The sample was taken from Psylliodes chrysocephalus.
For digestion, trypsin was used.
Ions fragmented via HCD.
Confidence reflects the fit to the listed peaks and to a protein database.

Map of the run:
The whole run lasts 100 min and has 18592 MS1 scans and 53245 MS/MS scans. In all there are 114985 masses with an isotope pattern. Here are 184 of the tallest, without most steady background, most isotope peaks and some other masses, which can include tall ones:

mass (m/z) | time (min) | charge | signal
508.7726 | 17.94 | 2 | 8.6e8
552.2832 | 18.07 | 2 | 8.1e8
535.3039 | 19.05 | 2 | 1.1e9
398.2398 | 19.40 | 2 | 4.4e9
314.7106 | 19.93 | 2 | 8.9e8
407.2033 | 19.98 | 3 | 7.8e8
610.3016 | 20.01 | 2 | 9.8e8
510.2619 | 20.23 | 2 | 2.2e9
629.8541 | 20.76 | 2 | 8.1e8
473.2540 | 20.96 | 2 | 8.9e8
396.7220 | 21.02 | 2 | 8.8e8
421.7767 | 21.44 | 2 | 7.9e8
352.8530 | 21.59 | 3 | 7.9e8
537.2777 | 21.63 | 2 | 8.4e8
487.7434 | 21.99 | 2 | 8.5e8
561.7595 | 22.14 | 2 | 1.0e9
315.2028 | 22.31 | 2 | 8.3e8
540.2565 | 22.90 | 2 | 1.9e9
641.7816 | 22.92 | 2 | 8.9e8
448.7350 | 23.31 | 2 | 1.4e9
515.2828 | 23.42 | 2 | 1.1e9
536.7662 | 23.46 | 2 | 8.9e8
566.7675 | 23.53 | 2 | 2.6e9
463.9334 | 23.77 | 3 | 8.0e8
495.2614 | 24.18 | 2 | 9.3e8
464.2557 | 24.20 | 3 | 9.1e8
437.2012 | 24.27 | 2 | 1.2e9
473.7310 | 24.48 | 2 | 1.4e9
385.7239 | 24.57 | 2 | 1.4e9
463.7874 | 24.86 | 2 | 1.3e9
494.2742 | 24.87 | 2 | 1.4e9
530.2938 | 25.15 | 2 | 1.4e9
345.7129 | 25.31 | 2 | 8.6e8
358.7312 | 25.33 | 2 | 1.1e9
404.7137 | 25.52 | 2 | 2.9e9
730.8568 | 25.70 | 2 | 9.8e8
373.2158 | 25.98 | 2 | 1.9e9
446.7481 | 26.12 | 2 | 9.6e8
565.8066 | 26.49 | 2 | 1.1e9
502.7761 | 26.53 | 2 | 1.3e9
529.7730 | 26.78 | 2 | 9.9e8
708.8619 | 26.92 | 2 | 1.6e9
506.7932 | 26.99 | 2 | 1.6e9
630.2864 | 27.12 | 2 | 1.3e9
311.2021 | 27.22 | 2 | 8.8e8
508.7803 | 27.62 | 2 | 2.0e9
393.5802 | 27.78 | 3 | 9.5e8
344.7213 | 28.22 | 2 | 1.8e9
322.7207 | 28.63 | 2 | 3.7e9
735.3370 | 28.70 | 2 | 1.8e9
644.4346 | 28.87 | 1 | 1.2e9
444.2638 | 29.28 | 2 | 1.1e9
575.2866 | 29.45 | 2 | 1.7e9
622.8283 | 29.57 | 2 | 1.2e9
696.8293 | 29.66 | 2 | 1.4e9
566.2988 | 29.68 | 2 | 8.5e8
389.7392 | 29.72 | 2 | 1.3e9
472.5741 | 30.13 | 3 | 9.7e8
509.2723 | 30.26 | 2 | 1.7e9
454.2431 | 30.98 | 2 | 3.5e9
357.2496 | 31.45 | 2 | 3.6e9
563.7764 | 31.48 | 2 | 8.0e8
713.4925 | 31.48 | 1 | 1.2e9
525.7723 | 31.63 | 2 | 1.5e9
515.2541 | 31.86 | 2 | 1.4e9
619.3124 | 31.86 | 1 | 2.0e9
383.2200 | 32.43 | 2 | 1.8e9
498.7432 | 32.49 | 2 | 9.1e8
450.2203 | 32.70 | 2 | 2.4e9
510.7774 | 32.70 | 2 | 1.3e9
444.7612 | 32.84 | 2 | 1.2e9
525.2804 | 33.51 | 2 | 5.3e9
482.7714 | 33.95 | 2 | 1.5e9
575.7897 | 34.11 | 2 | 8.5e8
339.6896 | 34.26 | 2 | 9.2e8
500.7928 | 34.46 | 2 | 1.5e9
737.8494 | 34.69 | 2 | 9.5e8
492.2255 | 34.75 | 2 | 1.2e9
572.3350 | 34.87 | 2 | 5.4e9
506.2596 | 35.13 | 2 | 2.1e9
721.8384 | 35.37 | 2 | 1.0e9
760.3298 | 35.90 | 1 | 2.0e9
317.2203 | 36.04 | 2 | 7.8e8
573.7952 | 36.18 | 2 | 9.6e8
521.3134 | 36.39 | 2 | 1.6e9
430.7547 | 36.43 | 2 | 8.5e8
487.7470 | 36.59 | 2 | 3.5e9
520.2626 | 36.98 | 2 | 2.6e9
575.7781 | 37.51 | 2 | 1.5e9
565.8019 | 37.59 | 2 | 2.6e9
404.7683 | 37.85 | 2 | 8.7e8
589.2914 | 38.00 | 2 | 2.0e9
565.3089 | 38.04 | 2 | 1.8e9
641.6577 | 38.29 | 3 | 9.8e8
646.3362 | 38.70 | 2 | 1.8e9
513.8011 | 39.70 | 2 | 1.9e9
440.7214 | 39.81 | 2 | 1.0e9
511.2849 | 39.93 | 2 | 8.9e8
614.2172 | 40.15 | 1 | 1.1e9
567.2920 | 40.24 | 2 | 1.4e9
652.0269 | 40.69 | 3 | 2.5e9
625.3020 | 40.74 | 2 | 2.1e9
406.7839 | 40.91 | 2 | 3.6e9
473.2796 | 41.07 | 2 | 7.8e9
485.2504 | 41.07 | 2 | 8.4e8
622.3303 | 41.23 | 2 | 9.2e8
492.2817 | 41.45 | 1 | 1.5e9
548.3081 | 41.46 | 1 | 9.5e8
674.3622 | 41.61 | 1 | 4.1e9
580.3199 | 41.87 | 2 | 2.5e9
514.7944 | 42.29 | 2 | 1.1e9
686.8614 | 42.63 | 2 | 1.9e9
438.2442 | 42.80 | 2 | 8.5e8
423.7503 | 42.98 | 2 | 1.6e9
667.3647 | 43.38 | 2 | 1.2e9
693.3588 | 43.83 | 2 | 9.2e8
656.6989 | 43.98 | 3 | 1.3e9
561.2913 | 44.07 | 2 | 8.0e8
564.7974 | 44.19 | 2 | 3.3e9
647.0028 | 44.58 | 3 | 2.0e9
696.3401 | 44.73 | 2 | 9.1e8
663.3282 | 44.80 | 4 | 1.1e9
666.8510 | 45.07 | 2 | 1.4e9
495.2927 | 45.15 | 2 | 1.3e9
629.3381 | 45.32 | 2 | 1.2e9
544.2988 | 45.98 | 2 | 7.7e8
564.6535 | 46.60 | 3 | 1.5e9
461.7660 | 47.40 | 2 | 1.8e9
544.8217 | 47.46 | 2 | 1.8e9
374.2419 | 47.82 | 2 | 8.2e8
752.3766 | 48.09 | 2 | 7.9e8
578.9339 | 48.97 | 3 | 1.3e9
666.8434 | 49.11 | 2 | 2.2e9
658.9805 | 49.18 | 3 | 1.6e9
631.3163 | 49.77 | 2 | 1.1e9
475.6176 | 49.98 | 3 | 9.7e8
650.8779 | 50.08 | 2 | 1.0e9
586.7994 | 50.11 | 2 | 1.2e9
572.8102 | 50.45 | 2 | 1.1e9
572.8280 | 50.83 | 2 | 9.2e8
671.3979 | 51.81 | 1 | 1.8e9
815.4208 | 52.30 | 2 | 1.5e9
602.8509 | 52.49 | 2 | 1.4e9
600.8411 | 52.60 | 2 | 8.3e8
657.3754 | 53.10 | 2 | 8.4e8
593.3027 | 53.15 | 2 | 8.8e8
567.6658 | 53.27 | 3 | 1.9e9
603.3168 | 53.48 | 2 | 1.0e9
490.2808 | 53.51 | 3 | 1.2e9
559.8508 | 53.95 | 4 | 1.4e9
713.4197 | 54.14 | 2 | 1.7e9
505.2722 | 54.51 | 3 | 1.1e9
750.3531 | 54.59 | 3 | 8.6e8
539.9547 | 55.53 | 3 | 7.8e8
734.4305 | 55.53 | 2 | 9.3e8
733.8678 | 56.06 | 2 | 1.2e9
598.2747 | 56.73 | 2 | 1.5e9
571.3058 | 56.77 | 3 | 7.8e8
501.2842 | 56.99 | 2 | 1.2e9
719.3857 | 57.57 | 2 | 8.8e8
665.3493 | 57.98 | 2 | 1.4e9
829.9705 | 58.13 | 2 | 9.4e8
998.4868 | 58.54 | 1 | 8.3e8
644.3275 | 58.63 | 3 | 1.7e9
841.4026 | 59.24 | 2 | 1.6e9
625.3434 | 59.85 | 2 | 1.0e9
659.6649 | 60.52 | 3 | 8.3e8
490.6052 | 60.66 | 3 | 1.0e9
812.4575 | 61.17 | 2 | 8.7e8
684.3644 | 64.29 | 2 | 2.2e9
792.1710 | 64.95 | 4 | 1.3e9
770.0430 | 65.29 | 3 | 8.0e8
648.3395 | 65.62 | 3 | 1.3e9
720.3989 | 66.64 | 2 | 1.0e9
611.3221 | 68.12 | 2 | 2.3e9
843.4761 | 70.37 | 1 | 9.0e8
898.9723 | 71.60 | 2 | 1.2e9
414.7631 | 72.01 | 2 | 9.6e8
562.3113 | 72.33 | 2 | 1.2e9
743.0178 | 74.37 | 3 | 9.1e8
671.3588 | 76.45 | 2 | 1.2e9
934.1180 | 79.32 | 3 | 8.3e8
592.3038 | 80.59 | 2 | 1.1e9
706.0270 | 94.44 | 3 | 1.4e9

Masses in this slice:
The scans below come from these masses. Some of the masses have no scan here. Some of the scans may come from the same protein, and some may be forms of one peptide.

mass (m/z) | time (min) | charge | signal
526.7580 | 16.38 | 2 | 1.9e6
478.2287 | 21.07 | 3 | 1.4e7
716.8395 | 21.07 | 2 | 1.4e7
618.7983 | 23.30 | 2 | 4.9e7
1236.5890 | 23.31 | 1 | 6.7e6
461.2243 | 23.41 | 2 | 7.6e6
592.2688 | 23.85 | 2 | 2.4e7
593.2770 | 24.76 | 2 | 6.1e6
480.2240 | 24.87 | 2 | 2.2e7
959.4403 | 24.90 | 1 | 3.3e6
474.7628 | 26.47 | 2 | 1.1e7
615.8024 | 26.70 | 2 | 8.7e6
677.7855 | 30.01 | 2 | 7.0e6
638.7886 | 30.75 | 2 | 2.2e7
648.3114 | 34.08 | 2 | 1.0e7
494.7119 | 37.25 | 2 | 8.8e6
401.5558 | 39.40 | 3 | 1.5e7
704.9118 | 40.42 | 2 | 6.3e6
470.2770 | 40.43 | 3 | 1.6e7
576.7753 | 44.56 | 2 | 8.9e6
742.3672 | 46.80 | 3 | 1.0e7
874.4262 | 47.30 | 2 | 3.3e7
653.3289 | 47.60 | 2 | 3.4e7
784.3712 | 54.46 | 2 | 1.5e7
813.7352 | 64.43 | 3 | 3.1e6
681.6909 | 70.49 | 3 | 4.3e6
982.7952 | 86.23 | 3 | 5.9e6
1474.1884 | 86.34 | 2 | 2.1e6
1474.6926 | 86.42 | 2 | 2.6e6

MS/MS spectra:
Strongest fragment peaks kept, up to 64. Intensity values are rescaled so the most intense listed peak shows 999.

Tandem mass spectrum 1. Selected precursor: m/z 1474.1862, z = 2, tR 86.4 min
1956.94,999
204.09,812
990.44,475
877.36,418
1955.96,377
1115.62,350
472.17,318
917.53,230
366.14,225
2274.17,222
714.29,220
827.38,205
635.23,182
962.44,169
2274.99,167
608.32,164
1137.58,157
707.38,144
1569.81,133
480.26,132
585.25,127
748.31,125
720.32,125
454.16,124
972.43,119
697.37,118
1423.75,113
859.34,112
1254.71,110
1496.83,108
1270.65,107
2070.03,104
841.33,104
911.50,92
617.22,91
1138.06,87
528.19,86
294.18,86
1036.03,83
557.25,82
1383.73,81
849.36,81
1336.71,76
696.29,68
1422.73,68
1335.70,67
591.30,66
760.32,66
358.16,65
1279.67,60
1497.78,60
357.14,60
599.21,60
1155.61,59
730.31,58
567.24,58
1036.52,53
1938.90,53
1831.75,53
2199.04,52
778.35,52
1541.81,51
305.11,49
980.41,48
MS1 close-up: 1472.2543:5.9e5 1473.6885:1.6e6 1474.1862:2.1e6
Suggested sequence: YPDGSDIEIPC(cam)EFSGYPTPIVQWFK as its M+2 isotope (secure)
Source protein: Papilin (PSYICH_LOCUS11658, A0A9P0D704)
Fragment annotation: y2 at 294.18, y3 at 480.26, y4 at 608.32, y5 at 707.38, y7 at 917.53, y9 at 1115.62, y11 at 1335.70, y12 at 1422.73, y13 at 1569.81, y16 at 1955.96, b6 at 635.23, b7 at 748.31, b8 at 877.36, b9 at 990.44, y4-NH3 at 591.30, y16-NH3 at 1938.90, b6-H2O at 617.22, b7-H2O at 730.31, b8-H2O at 859.34, b9-H2O at 972.43, a7 at 720.32, a8 at 849.36, a9 at 962.44, internal PDGS at 357.14, internal DIE at 358.16, internal PDGSD at 472.17, internal PDGSDI at 585.25, y11 13C at 1336.71

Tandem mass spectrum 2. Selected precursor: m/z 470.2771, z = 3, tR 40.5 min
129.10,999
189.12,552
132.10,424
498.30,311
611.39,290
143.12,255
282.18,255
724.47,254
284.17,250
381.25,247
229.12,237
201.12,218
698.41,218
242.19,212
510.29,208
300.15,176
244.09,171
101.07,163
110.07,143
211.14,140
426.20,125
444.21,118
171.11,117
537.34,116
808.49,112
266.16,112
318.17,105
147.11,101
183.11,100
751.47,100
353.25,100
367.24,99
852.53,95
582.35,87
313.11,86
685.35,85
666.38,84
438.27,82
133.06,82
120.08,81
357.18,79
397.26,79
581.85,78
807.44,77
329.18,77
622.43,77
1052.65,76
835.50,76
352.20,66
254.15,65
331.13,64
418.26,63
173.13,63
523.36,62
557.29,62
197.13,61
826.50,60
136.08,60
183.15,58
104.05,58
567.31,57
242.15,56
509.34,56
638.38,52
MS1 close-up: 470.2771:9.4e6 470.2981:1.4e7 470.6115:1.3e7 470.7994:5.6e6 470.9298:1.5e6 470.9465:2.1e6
Suggested sequence: LDQSLQIITLHK (secure)
Source protein: Papilin (PSYICH_LOCUS11658, A0A9P0D704)
Fragment annotation: y1 at 147.11, y2 at 284.17, y3 at 397.26, y4 at 498.30, y5 at 611.39, y6 at 724.47, y7 at 852.53, y9 at 1052.65, b2 at 229.12, b3 at 357.18, b4 at 444.21, b5 at 557.29, b6 at 685.35, y1-H2O at 129.10, y2-H2O at 266.16, y7-NH3 at 835.50, y7-NH3++ at 418.26, y10-H2O++ at 581.85, b4-H2O at 426.20, a2 at 201.12, a3 at 329.18, internal DQS-H2O at 313.11, internal DQS at 331.13, internal TLH at 352.20, imm. Q at 101.07, imm. H at 110.07

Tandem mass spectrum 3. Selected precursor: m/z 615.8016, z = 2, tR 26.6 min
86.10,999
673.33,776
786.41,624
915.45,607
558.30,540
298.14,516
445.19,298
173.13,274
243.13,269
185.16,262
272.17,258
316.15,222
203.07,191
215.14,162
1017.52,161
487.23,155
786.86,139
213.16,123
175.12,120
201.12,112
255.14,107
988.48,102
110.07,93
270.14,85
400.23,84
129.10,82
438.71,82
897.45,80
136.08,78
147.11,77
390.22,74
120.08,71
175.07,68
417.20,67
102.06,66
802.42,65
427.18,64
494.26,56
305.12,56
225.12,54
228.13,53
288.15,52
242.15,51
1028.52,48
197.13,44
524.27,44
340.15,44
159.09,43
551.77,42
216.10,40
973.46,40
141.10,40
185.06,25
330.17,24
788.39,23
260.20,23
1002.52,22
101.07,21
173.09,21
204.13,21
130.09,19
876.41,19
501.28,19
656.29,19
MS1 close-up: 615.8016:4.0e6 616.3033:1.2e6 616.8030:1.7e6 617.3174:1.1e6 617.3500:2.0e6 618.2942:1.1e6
Suggested sequence: DSIEIDGTQPR (secure)
Source protein: Papilin (PSYICH_LOCUS11658, A0A9P0D704)
Fragment annotation: y1 at 175.12, y2 at 272.17, y3 at 400.23, y4 at 501.28, y5 at 558.30, y6 at 673.33, y7 at 786.41, y8 at 915.45, b2 at 203.07, b3 at 316.15, b4 at 445.19, y2-NH3 at 255.14, y8-H2O at 897.45, b2-H2O at 185.06, b3-H2O at 298.14, b4-H2O at 427.18, a2 at 175.07, a3 at 288.15, a4 at 417.20, internal SI-CO at 173.13, internal SI at 201.12, internal IE-CO at 215.14, internal IE-H2O at 225.12, internal IE at 243.13, internal SIE at 330.17, imm. L/I at 86.10, imm. Q at 101.07, imm. E at 102.06

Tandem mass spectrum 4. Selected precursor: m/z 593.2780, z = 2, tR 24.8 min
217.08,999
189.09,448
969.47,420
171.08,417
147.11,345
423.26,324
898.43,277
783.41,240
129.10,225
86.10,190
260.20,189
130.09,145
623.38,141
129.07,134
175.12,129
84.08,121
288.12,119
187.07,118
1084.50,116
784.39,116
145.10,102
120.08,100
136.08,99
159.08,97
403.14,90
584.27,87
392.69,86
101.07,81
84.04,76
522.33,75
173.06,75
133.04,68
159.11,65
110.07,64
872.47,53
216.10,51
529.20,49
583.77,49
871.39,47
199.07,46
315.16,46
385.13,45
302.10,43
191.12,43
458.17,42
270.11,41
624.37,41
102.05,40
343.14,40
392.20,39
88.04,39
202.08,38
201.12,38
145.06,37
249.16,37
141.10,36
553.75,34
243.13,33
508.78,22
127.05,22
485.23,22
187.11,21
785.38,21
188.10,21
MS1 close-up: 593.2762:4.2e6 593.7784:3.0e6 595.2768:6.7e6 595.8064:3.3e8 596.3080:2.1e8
Suggested sequence: TDADC(cam)TVYLK (secure)
Source protein: Papilin (PSYICH_LOCUS11658, A0A9P0D704)
Fragment annotation: y1 at 147.11, y2 at 260.20, y3 at 423.26, y4 at 522.33, y5 at 623.38, y6 at 783.41, y6++ at 392.20, y7 at 898.43, y8 at 969.47, y8++ at 485.23, y9 at 1084.50, b2 at 217.08, b3 at 288.12, b4 at 403.14, y1-H2O at 129.10, y1-NH3 at 130.09, b2-H2O at 199.07, b3-H2O at 270.11, b4-H2O at 385.13, a2 at 189.09, parent-H2O++ at 584.27, internal DA-CO at 159.08, internal DA at 187.07, internal TV at 201.12, internal DAD at 302.10, imm. K-NH3 at 84.08, imm. L/I at 86.10, imm. D at 88.04, imm. C(cam) at 133.04, imm. Y at 136.08

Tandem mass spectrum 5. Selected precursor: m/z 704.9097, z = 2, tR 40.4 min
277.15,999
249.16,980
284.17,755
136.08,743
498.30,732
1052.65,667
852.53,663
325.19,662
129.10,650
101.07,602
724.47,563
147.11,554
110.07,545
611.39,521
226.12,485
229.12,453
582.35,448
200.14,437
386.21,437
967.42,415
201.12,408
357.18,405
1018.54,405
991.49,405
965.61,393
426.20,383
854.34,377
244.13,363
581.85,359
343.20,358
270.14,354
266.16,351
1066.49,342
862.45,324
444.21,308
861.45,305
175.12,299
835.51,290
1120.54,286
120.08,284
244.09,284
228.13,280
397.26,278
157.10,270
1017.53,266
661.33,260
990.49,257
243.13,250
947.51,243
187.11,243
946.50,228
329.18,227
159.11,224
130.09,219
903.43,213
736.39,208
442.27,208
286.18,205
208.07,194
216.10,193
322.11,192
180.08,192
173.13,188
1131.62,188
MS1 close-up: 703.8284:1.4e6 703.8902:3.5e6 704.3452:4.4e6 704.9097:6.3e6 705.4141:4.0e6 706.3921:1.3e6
Same neutral mass as scan 2, at another charge and at about the same time. Shared peaks include that scan's y1, y2, y3, y4, y5, y6, y7 and y9.
Suggested sequence: LDQSLQIITLHK (secure)
Source protein: Papilin (PSYICH_LOCUS11658, A0A9P0D704)
Fragment annotation: y1 at 147.11, y2 at 284.17, y3 at 397.26, y4 at 498.30, y5 at 611.39, y6 at 724.47, y7 at 852.53, y8 at 965.61, y9 at 1052.65, b2 at 229.12, b3 at 357.18, b4 at 444.21, y1-H2O at 129.10, y1-NH3 at 130.09, y2-H2O at 266.16, y7-NH3 at 835.51, y10-H2O++ at 581.85, y10-NH3++ at 582.35, b4-H2O at 426.20, a2 at 201.12, a3 at 329.18, internal SLQI at 442.27, imm. Q at 101.07, imm. H at 110.07

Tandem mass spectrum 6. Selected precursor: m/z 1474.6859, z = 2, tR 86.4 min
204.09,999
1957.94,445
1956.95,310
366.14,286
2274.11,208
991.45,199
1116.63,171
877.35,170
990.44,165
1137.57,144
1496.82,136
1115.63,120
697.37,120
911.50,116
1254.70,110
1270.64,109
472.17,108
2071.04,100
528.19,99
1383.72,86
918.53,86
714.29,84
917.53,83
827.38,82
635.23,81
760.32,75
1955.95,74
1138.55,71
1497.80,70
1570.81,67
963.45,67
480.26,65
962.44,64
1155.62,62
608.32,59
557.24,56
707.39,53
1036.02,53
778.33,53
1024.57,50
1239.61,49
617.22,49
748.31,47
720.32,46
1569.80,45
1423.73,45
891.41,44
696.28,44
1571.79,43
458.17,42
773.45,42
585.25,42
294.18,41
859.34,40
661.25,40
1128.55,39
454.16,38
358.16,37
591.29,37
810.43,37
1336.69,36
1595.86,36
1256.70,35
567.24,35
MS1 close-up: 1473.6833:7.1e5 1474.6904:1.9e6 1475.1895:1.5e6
Suggested sequence: YPDGSDIEIPC(cam)EFSGYPTPIVQWFK as its M+3 isotope (probable)
Source protein: Papilin (PSYICH_LOCUS11658, A0A9P0D704)
Fragment annotation: y2 at 294.18, y3 at 480.26, y4 at 608.32, y5 at 707.39, y7 at 917.53, y9 at 1115.63, y13 at 1569.80, y16 at 1955.95, b6 at 635.23, b7 at 748.31, b8 at 877.35, b9 at 990.44, y4-NH3 at 591.29, b6-H2O at 617.22, b8-H2O at 859.34, a7 at 720.32, a9 at 962.44, y7 13C at 918.53, b9 13C at 991.45, y9 13C at 1116.63, y13 13C at 1570.81, y16 13C at 1956.95, y16 13C2 at 1957.94

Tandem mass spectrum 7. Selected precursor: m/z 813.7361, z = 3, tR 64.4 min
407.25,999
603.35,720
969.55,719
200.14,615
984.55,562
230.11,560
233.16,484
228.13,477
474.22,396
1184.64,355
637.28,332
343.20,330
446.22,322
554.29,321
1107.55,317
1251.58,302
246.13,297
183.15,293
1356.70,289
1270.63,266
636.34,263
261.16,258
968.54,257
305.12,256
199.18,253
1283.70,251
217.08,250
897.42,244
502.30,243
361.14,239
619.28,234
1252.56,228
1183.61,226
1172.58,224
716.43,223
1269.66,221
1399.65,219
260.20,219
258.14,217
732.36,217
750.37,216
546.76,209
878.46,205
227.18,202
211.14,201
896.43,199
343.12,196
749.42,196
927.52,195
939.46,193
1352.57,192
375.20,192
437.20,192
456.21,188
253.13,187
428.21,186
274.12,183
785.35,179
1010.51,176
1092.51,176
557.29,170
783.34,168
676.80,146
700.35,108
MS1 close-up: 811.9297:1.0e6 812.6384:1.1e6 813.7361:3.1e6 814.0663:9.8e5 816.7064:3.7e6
Suggested sequence: TDSGIYLC(cam)TASN(deam)GLGNPITNQIK as its M+1 isotope (probable)
Source protein: Papilin (PSYICH_LOCUS11658, A0A9P0D704)
Fragment annotation: y2 at 260.20, y4 at 502.30, y5 at 603.35, y6 at 716.43, y7++ at 407.25, y8 at 927.52, y9 at 984.55, y12 at 1269.66, y13 at 1356.70, b2 at 217.08, b4 at 361.14, b5 at 474.22, b6 at 637.28, b7 at 750.37, b4-H2O at 343.12, b5-H2O at 456.21, b6-H2O at 619.28, b7-H2O at 732.36, a5 at 446.22, internal GLG at 228.13, internal SGI at 258.14, internal PITNQ at 554.29

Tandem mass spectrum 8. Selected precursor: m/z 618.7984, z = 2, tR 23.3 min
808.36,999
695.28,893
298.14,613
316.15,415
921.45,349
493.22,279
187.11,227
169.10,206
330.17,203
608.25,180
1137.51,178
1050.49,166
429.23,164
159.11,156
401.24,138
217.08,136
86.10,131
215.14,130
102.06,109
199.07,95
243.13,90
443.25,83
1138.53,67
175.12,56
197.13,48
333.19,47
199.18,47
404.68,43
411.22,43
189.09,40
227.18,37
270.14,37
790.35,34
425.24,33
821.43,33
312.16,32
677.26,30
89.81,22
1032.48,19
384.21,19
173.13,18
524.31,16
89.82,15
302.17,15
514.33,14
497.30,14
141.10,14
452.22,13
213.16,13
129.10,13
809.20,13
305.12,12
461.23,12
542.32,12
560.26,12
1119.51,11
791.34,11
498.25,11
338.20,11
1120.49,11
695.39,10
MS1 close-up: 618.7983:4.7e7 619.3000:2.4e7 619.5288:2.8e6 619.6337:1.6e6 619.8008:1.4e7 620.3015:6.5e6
Suggested sequence: VSEILSDC(cam)GTR (secure)
Source protein: Uncharacterized protein (PSYICH_LOCUS10557, A0A9P0D1B3)
Fragment annotation: y1 at 175.12, y3 at 333.19, y4 at 493.22, y5 at 608.25, y6 at 695.28, y7 at 808.36, y7++ at 404.68, y8 at 921.45, y8++ at 461.23, y9 at 1050.49, y10 at 1137.51, b2 at 187.11, b3 at 316.15, b4 at 429.23, b5 at 542.32, y6-H2O at 677.26, y7-H2O at 790.35, y7-NH3 at 791.34, y8-H2O++ at 452.22, y9-H2O at 1032.48, y10-H2O at 1119.51, y10-NH3 at 1120.49, y10-H2O++ at 560.26, b2-H2O at 169.10, b3-H2O at 298.14, b4-H2O at 411.22, b5-H2O at 524.31, a2 at 159.11, a4 at 401.24, a5 at 514.33, internal SE-CO at 189.09, internal SE-H2O at 199.07, internal IL-CO at 199.18, internal EI-CO at 215.14, internal SE at 217.08, internal IL at 227.18, internal EI at 243.13, internal SEI-H2O at 312.16, internal SEI at 330.17, internal SEIL at 443.25, imm. L/I at 86.10, imm. E at 102.06

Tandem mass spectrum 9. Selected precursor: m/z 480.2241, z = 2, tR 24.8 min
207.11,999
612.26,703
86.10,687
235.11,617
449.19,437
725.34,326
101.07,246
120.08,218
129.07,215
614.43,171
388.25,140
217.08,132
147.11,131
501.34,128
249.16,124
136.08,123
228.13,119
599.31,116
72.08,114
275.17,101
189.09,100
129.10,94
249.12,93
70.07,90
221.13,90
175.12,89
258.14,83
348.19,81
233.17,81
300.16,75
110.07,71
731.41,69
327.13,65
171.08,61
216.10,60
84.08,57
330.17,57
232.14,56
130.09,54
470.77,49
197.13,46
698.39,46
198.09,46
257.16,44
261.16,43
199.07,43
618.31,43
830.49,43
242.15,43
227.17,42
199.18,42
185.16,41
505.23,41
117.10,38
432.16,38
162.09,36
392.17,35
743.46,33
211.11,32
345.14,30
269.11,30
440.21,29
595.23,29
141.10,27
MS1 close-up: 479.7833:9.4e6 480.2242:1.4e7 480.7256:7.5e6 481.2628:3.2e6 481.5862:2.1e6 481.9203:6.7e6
Suggested sequence: SFIYGGC(cam)R (secure)
Source protein: Papilin (PSYICH_LOCUS11658, A0A9P0D704)
Fragment annotation: y1 at 175.12, y3 at 392.17, y4 at 449.19, y5 at 612.26, y6 at 725.34, b2 at 235.11, b3 at 348.19, y4-NH3 at 432.16, y5-NH3 at 595.23, a2 at 207.11, internal FI-CO at 233.17, internal FI at 261.16, imm. L/I at 86.10, imm. F at 120.08, imm. Y at 136.08

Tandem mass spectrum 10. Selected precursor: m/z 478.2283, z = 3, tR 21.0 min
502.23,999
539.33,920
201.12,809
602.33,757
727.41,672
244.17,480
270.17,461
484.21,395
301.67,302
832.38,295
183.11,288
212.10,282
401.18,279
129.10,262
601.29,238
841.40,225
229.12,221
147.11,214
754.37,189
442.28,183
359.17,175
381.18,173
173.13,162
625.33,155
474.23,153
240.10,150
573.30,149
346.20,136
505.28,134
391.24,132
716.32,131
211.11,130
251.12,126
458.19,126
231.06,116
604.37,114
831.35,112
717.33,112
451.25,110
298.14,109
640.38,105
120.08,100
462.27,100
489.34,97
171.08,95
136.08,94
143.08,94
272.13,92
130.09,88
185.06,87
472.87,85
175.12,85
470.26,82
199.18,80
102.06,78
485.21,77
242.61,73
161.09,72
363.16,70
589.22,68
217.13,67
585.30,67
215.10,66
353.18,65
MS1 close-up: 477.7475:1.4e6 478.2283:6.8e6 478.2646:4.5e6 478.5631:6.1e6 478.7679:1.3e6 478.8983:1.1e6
Suggested sequence: RDETVDDPNFPK (secure)
Source protein: Uncharacterized protein (PSYICH_LOCUS10557, A0A9P0D1B3)
Fragment annotation: y1 at 147.11, y2 at 244.17, y3 at 391.24, y4 at 505.28, y5 at 602.33, y5++ at 301.67, y7 at 832.38, b2 at 272.13, b3 at 401.18, b4 at 502.23, b5 at 601.29, b6 at 716.32, b7 at 831.35, y1-H2O at 129.10, y1-NH3 at 130.09, y5-NH3 at 585.30, b4-H2O at 484.21, b4-H2O++ at 242.61, a4 at 474.23, a5 at 573.30, internal PNF at 359.17, imm. E at 102.06, imm. F at 120.08
Probable second peptide in the scan: LSEYSSLR (2+, m/z 477.75): y1 at 175.12, b2 at 201.12, y4 at 462.27, y5 at 625.33, y6 at 754.37, y7 at 841.40

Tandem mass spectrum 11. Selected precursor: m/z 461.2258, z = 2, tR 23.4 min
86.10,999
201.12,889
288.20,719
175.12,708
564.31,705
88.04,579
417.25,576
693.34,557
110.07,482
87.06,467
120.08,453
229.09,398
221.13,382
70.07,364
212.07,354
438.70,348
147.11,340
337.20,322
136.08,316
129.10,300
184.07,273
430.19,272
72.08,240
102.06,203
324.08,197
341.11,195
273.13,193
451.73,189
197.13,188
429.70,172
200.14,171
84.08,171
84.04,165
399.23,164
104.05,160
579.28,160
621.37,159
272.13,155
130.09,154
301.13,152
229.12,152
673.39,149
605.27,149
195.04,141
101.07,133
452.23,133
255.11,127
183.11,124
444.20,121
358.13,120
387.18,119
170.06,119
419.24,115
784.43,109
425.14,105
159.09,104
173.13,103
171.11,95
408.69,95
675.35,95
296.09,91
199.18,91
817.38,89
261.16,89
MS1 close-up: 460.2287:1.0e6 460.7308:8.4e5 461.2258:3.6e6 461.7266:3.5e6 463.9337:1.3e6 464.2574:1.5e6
Suggested sequence: NNEFEIR (secure)
Source protein: Papilin (PSYICH_LOCUS11658, A0A9P0D704)
Fragment annotation: y1 at 175.12, y2 at 288.20, y3 at 417.25, y4 at 564.31, b2 at 229.09, b3 at 358.13, y3-H2O at 399.23, y5-H2O at 675.35, b2-NH3 at 212.07, b3-NH3 at 341.11, a1 at 87.06, imm. E-H2O at 84.04, imm. L/I at 86.10, imm. E at 102.06, imm. F at 120.08

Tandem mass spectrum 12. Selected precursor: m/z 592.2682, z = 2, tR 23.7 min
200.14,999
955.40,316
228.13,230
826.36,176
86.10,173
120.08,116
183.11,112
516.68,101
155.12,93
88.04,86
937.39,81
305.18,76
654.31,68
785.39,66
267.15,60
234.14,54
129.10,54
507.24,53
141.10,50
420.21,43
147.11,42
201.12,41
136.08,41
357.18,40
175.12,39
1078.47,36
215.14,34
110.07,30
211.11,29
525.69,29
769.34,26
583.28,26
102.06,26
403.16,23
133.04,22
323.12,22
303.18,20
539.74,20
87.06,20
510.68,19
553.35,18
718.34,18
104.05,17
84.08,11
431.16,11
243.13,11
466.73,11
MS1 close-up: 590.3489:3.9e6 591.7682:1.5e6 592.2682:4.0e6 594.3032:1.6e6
Suggested sequence: NIEGDFSDASK as its M+1 isotope (secure)
Source protein: Uncharacterized protein (PSYICH_LOCUS10557, A0A9P0D1B3)
Fragment annotation: y1 at 147.11, y2 at 234.14, y3 at 305.18, y4 at 420.21, y5 at 507.24, y6 at 654.31, y7 at 769.34, y8 at 826.36, y9 at 955.40, b2 at 228.13, b3 at 357.18, y1-H2O at 129.10, y9-H2O at 937.39, b2-NH3 at 211.11, a1 at 87.06, a2 at 200.14, internal IE-CO at 215.14, internal IE at 243.13, imm. K-NH3 at 84.08, imm. L/I at 86.10, imm. D at 88.04, imm. E at 102.06, imm. F at 120.08

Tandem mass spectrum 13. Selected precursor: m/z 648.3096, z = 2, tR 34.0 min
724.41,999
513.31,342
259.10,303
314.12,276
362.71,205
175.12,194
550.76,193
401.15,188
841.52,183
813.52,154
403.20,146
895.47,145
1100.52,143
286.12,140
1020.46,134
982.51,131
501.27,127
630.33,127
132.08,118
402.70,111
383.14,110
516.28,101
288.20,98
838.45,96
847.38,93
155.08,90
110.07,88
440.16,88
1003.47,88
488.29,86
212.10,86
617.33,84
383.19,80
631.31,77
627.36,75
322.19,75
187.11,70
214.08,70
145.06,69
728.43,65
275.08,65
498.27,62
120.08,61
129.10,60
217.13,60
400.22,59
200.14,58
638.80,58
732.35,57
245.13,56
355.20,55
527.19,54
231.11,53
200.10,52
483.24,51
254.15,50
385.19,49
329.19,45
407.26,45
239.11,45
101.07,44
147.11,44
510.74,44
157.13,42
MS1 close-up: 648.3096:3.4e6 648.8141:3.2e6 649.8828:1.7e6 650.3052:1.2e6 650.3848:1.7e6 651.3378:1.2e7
Suggested sequence: C(pyrocam)AVSGNPNPQIR (favoured)
Source protein: Papilin (PSYICH_LOCUS11658, A0A9P0D704), if the peptide is right
Fragment annotation: y1 at 175.12, y2 at 288.20, y4 at 513.31, y5 at 627.36, y6 at 724.41, y6++ at 362.71, y7 at 838.45, y8 at 895.47, y9 at 982.51, b3 at 314.12, b4 at 401.15, y9-NH3++ at 483.24, b4-H2O at 383.14, b5-H2O at 440.16, a3 at 286.12, internal SG at 145.06, internal VS at 187.11, internal NP at 212.10, internal SGN at 259.10, imm. Q at 101.07

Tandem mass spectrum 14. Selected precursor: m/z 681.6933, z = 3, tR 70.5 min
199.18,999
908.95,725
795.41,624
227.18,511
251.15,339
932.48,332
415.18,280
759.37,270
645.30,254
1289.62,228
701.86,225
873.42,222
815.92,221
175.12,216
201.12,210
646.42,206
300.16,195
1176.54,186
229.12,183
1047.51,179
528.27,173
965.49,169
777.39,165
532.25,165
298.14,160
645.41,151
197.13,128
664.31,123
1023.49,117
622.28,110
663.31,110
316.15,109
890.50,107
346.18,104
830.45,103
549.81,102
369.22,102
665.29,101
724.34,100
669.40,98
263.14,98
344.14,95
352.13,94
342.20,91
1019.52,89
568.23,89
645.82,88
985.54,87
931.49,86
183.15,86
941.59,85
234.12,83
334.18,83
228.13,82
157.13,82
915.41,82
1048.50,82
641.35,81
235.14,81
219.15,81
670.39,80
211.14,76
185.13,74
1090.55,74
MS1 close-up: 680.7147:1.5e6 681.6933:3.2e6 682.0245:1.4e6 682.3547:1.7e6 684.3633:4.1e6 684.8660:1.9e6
Suggested sequence: ILADLDILEDHPNFYVR (secure)
Source protein: Gamma-glutamylcyclotransferase family protein (PSYICH_LOCUS11392, A0A9P0D1K2)
Fragment annotation: y1 at 175.12, y6 at 795.41, y7 at 932.48, y8 at 1047.51, y9 at 1176.54, y10 at 1289.62, y11++ at 701.86, y12++ at 759.37, y13++ at 815.92, y14++ at 873.42, y15++ at 908.95, y16++ at 965.49, b2 at 227.18, b6 at 641.35, a2 at 199.18, internal LA-CO at 157.13, internal LA at 185.13, internal DL-CO at 201.12, internal DL at 229.12, internal YV-CO at 235.14, internal YV at 263.14, internal LAD at 300.16, internal LDI at 342.20, internal DLD at 344.14

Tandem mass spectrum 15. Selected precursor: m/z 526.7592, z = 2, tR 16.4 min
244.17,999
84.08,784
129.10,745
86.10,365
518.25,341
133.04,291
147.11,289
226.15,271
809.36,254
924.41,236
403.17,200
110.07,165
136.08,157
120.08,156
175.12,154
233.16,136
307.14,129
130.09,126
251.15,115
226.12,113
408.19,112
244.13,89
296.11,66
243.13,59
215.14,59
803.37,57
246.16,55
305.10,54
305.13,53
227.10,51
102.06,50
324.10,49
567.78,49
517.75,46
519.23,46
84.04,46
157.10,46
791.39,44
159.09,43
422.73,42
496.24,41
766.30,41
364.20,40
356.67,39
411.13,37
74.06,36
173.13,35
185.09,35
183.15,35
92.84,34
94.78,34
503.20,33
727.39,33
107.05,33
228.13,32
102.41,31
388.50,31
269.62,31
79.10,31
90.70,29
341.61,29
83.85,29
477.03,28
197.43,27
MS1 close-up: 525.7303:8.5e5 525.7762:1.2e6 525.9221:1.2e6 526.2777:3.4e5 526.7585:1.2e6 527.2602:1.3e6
Suggested sequence: KDYC(cam)LEPK (uncertain)
Source protein: Papilin (PSYICH_LOCUS11658, A0A9P0D704), if the peptide is right
Fragment annotation: y1 at 147.11, y2 at 244.17, y7 at 924.41, b2 at 244.13, b6 at 809.36, y1-H2O at 129.10, y1-NH3 at 130.09, y2-H2O at 226.15, y6-H2O at 791.39, b2-H2O at 226.12, b2-NH3 at 227.10, parent-H2O++ at 517.75, parent-NH3++ at 518.25, imm. E-H2O at 84.04, imm. K-NH3 at 84.08, imm. L/I at 86.10, imm. E at 102.06, imm. C(cam) at 133.04, imm. Y at 136.08

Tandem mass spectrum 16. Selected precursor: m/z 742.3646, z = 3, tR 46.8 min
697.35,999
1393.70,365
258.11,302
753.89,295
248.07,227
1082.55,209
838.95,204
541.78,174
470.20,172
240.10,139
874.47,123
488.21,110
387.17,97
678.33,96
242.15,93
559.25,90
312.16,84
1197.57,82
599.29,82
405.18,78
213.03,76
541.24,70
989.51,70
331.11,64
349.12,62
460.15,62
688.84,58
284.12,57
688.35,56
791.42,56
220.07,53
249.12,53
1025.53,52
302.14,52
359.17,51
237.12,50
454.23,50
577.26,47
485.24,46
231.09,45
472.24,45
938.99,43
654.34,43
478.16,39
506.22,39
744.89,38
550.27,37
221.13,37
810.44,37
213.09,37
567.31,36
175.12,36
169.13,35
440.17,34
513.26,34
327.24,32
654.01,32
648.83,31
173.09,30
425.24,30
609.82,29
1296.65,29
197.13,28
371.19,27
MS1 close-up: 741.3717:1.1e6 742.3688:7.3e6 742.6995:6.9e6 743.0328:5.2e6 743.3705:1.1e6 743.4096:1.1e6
Suggested sequence: SC(cam)TEAGLLPVDGPHIQNFNR (secure)
Source protein: Papilin (PSYICH_LOCUS11658, A0A9P0D704)
Fragment annotation: y1 at 175.12, y4 at 550.27, y5 at 678.33, y6 at 791.42, y8 at 1025.53, y9 at 1082.55, y9++ at 541.78, y10 at 1197.57, y10++ at 599.29, y11 at 1296.65, y11++ at 648.83, y12 at 1393.70, y12++ at 697.35, y13++ at 753.89, y14++ at 810.44, y15++ at 838.95, y16++ at 874.47, y17++ at 938.99, y18++ at 989.51, b2 at 248.07, b3 at 349.12, b4 at 478.16, y12-H2O++ at 688.35, y12-NH3++ at 688.84, y13-H2O++ at 744.89, b3-H2O at 331.11, b4-H2O at 460.15, a2 at 220.07, internal PV-CO at 169.13, internal PV at 197.13, internal EAG-H2O at 240.10, internal IQ at 242.15, internal EAG at 258.11, internal TEA-H2O at 284.12, internal TEA at 302.14, internal PVD at 312.16, internal EAGL at 371.19, internal LPVD at 425.24

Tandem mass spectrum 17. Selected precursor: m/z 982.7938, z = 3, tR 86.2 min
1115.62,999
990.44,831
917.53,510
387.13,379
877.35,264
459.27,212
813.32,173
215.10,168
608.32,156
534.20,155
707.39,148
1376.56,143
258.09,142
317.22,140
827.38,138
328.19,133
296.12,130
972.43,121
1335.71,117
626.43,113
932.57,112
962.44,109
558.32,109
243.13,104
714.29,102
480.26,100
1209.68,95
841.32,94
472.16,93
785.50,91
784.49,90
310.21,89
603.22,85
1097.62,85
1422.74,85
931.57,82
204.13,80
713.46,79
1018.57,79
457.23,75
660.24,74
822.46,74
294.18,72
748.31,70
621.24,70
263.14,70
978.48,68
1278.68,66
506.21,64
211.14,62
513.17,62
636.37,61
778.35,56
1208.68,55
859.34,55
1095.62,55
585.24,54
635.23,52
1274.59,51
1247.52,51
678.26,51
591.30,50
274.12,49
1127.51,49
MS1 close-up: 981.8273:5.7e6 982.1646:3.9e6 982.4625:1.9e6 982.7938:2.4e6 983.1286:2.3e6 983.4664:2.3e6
Suggested sequence: YPDGSDIEIPC(cam)EFSGYPTPIVQWFK as its M+1 isotope (secure)
Source protein: Papilin (PSYICH_LOCUS11658, A0A9P0D704)
Fragment annotation: y2 at 294.18, y3 at 480.26, y4 at 608.32, y5 at 707.39, y7 at 917.53, y7++ at 459.27, y8 at 1018.57, y9 at 1115.62, y9++ at 558.32, y10 at 1278.68, y11 at 1335.71, y12 at 1422.74, y16++ at 978.48, b6 at 635.23, b7 at 748.31, b8 at 877.35, b9 at 990.44, b11 at 1247.52, b12 at 1376.56, y4-NH3 at 591.30, y9-H2O at 1097.62, b8-H2O at 859.34, b9-H2O at 972.43, a9 at 962.44, internal IP at 211.14, internal IE at 243.13, internal PC(cam) at 258.09, internal PIV at 310.21, internal PC(cam)E at 387.13, internal PC(cam)EF at 534.20, internal PC(cam)EFS at 621.24, internal PTPIVQ at 636.37, internal PC(cam)EFSG at 678.26

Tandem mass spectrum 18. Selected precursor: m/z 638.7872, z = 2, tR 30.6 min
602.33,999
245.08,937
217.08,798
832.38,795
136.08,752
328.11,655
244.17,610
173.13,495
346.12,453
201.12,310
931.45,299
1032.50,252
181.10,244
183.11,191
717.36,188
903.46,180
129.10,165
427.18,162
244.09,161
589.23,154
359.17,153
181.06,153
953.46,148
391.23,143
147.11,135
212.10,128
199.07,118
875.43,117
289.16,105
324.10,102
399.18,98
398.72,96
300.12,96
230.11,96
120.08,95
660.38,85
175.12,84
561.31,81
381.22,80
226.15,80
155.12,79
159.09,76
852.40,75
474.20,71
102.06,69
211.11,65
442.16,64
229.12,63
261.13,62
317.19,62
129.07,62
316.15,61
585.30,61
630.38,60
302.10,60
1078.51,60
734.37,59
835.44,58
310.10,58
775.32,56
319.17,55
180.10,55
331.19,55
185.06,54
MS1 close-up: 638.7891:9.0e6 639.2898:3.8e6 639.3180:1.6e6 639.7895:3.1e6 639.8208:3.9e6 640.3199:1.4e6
Relative to scan 10, the neutral mass is about 156.10 Da lighter. Shared peaks include scan 10's y1, y2, y3, y5 and y7. Moved by the same mass: scan 10's b3 to 245.08 (b2 here), b4 to 346.12 (b3 here).
Suggested sequence: DETVDDPNFPK (secure)
Source protein: Uncharacterized protein (PSYICH_LOCUS10557, A0A9P0D1B3)
Fragment annotation: y1 at 147.11, y2 at 244.17, y3 at 391.23, y5 at 602.33, y6 at 717.36, y7 at 832.38, y8 at 931.45, y9 at 1032.50, b2 at 245.08, b3 at 346.12, y1-H2O at 129.10, y2-H2O at 226.15, y5-NH3 at 585.30, b3-H2O at 328.11, b4-H2O at 427.18, a2 at 217.08, internal TV-CO at 173.13, internal TV-H2O at 183.11, internal TV at 201.12, internal PN at 212.10, internal TVD at 316.15, internal PNF at 359.17, internal DDPN at 442.16, imm. E at 102.06, imm. F at 120.08

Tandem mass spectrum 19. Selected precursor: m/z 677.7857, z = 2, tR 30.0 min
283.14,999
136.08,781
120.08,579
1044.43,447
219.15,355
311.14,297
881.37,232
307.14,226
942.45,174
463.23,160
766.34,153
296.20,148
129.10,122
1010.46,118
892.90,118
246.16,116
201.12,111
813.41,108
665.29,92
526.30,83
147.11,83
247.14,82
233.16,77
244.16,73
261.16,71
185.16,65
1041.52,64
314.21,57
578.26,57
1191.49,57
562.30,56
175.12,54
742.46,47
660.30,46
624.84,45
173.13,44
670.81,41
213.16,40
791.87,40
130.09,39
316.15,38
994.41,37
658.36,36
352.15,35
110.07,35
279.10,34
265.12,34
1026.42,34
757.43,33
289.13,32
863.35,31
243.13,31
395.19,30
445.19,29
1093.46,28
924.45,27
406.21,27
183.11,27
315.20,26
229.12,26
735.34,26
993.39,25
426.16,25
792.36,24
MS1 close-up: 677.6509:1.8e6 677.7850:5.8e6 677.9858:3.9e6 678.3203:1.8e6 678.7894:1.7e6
Suggested sequence: YFYDTSDGVC(cam)K (secure)
Source protein: Papilin (PSYICH_LOCUS11658, A0A9P0D704)
Fragment annotation: y1 at 147.11, y2 at 307.14, y3 at 406.21, y4 at 463.23, y5 at 578.26, y6 at 665.29, y7 at 766.34, y8 at 881.37, y9 at 1044.43, y10 at 1191.49, b2 at 311.14, y1-H2O at 129.10, y1-NH3 at 130.09, y2-H2O at 289.13, y8-H2O at 863.35, y9-H2O at 1026.42, a2 at 283.14, internal YD at 279.10, internal FYD at 426.16, imm. F at 120.08, imm. Y at 136.08

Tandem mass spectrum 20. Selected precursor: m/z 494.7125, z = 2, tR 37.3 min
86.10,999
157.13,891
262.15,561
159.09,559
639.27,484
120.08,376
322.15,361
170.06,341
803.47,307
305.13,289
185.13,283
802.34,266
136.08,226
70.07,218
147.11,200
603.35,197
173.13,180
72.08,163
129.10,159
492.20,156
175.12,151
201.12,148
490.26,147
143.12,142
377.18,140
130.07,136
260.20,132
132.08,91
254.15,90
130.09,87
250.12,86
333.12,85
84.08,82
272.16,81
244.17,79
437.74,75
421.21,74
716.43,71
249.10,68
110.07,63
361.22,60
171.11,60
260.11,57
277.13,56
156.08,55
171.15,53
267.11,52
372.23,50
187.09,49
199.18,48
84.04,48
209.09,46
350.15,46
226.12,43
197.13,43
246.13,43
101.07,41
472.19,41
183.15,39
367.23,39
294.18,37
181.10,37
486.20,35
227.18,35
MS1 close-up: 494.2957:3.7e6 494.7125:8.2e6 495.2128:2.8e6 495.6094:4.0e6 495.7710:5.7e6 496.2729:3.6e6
Suggested sequence: WYFDDSR (secure)
Source protein: Papilin (PSYICH_LOCUS11658, A0A9P0D704)
Fragment annotation: y1 at 175.12, y2 at 262.15, y3 at 377.18, y4 at 492.20, y5 at 639.27, y6 at 802.34, b2 at 350.15, a2 at 322.15, parent-NH3++ at 486.20, imm. F at 120.08, imm. Y at 136.08, imm. W at 159.09

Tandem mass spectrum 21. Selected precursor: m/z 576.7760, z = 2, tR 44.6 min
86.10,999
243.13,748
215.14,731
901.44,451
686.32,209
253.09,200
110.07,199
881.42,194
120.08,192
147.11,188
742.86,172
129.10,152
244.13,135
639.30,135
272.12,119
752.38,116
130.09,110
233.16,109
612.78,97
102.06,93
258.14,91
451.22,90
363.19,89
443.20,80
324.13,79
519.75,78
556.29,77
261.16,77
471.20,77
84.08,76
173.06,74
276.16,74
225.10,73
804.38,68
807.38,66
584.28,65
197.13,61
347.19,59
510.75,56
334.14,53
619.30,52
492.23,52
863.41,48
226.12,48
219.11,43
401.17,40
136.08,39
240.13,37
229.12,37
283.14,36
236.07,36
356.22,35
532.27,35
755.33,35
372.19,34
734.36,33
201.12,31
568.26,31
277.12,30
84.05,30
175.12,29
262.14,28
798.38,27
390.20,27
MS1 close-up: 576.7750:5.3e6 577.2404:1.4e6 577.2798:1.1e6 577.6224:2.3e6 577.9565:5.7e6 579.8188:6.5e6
Suggested sequence: DGVELFETDK (secure)
Source protein: Papilin (PSYICH_LOCUS11658, A0A9P0D704)
Fragment annotation: y1 at 147.11, y2 at 262.14, y3 at 363.19, y4 at 492.23, y5 at 639.30, y6 at 752.38, y7 at 881.42, b2 at 173.06, b3 at 272.12, b4 at 401.17, y1-H2O at 129.10, y1-NH3 at 130.09, y7-H2O at 863.41, y9-NH3++ at 510.75, parent-NH3++ at 568.26, internal ELF-H2O at 372.19, internal ELF at 390.20, imm. E-H2O at 84.05, imm. K-NH3 at 84.08, imm. L/I at 86.10, imm. E at 102.06, imm. F at 120.08

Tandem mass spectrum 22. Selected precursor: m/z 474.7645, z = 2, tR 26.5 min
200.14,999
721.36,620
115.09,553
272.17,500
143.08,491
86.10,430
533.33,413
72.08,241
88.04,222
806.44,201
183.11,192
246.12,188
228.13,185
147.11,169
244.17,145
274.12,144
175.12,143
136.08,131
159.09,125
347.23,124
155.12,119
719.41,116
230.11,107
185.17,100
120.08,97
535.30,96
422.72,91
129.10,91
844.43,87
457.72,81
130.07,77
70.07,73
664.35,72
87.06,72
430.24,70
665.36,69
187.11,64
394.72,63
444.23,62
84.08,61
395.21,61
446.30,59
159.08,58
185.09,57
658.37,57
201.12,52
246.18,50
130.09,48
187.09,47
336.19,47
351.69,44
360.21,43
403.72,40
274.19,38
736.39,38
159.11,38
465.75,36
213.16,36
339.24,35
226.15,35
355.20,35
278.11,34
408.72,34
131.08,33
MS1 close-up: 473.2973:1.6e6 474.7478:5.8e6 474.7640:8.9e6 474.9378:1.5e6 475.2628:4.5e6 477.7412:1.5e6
Suggested sequence: AASWSVTVK (probable)
Source protein: Papilin (PSYICH_LOCUS11658, A0A9P0D704)
Fragment annotation: y1 at 147.11, y2 at 246.18, y3 at 347.23, y4 at 446.30, y5 at 533.33, y6 at 719.41, y6++ at 360.21, y7 at 806.44, y7++ at 403.72, b2 at 143.08, b3 at 230.11, y1-H2O at 129.10, y1-NH3 at 130.09, y6-NH3++ at 351.69, y7-H2O++ at 394.72, y7-NH3++ at 395.21, y8-H2O++ at 430.24, a2 at 115.09, parent-H2O++ at 465.75, imm. V at 72.08, imm. K-NH3 at 84.08, imm. W at 159.09

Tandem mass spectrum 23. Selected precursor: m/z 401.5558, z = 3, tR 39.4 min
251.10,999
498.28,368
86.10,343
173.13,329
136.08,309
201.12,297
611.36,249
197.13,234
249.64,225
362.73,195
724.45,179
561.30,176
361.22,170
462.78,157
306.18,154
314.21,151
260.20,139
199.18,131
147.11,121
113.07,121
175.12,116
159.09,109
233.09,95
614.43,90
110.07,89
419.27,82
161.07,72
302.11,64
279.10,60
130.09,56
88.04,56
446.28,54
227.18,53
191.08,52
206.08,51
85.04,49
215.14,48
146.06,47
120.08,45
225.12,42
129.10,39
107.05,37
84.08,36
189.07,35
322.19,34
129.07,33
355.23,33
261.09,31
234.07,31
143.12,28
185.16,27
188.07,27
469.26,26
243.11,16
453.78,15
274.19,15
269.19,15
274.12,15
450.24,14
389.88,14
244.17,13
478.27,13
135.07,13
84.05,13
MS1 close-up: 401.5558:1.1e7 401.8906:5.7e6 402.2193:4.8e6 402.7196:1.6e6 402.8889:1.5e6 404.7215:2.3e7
Suggested sequence: DYSLLIHSVR (secure)
Source protein: Papilin (PSYICH_LOCUS11658, A0A9P0D704)
Fragment annotation: y1 at 175.12, y2 at 274.19, y3 at 361.22, y4 at 498.28, y4++ at 249.64, y5 at 611.36, y5++ at 306.18, y6 at 724.45, y6++ at 362.73, y7++ at 419.27, y8++ at 462.78, b2 at 279.10, y8-H2O++ at 453.78, b2-H2O at 261.09, a1 at 88.04, a2 at 251.10, internal SL-CO at 173.13, internal LL-CO at 199.18, internal SL at 201.12, internal LL at 227.18, internal SLL at 314.21, imm. L/I at 86.10, imm. H at 110.07, imm. Y at 136.08

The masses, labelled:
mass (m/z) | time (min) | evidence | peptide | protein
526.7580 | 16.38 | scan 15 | KDYC(cam)LEPK (uncertain) | Papilin (A0A9P0D704), if the peptide is right
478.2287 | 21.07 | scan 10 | RDETVDDPNFPK | Uncharacterized protein (A0A9P0D1B3)
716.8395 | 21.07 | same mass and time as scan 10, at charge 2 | RDETVDDPNFPK | Uncharacterized protein (A0A9P0D1B3)
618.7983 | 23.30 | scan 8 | VSEILSDC(cam)GTR | Uncharacterized protein (A0A9P0D1B3)
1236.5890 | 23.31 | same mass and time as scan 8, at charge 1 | VSEILSDC(cam)GTR | Uncharacterized protein (A0A9P0D1B3)
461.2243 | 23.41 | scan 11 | NNEFEIR | Papilin (A0A9P0D704)
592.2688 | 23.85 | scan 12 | NIEGDFSDASK as its M+1 isotope | Uncharacterized protein (A0A9P0D1B3)
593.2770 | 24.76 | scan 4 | TDADC(cam)TVYLK | Papilin (A0A9P0D704)
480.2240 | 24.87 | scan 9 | SFIYGGC(cam)R | Papilin (A0A9P0D704)
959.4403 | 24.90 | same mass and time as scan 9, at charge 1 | SFIYGGC(cam)R | Papilin (A0A9P0D704)
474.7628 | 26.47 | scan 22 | AASWSVTVK | Papilin (A0A9P0D704)
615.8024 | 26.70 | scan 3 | DSIEIDGTQPR | Papilin (A0A9P0D704)
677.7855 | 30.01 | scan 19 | YFYDTSDGVC(cam)K | Papilin (A0A9P0D704)
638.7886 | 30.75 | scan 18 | DETVDDPNFPK | Uncharacterized protein (A0A9P0D1B3)
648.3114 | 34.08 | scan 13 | C(pyrocam)AVSGNPNPQIR (uncertain) | Papilin (A0A9P0D704), if the peptide is right
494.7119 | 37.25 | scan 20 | WYFDDSR | Papilin (A0A9P0D704)
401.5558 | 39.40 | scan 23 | DYSLLIHSVR | Papilin (A0A9P0D704)
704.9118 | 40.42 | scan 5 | LDQSLQIITLHK | Papilin (A0A9P0D704)
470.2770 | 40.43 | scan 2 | LDQSLQIITLHK | Papilin (A0A9P0D704)
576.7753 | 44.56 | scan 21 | DGVELFETDK | Papilin (A0A9P0D704)
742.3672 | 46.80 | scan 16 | SC(cam)TEAGLLPVDGPHIQNFNR | Papilin (A0A9P0D704)
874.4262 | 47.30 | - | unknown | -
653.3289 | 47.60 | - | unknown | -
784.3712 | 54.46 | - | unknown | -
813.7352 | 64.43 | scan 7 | TDSGIYLC(cam)TASN(deam)GLGNPITNQIK as its M+1 isotope | Papilin (A0A9P0D704)
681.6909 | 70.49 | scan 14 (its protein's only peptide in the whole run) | ILADLDILEDHPNFYVR | Gamma-glutamylcyclotransferase family protein (A0A9P0D1K2) (rests on one peptide)
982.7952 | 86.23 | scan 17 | YPDGSDIEIPC(cam)EFSGYPTPIVQWFK as its M+1 isotope | Papilin (A0A9P0D704)
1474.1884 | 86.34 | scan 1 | YPDGSDIEIPC(cam)EFSGYPTPIVQWFK as its M+2 isotope | Papilin (A0A9P0D704)
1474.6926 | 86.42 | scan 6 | YPDGSDIEIPC(cam)EFSGYPTPIVQWFK as its M+3 isotope | Papilin (A0A9P0D704)

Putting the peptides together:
- Scans 1, 2, 3, 4, 5, 6, 7, 9, 11, 16, 17, 19, 20, 21, 22 and 23: 13 peptides of Papilin (PSYICH_LOCUS11658, A0A9P0D704). These scans cover residues 1986-2004, 2241-2247, 2387-2396, 2474-2484, 2489-2523, 2581-2587, 2589-2598, 2616-2624, 2722-2756 and 2839-2858 of its 2867 residues. Scans 13 and 15 may belong here too.
- Scans 8, 10, 12 and 18: 4 peptides of Uncharacterized protein (PSYICH_LOCUS10557, A0A9P0D1B3). These scans cover residues 49-60 and 86-107 of its 138 residues.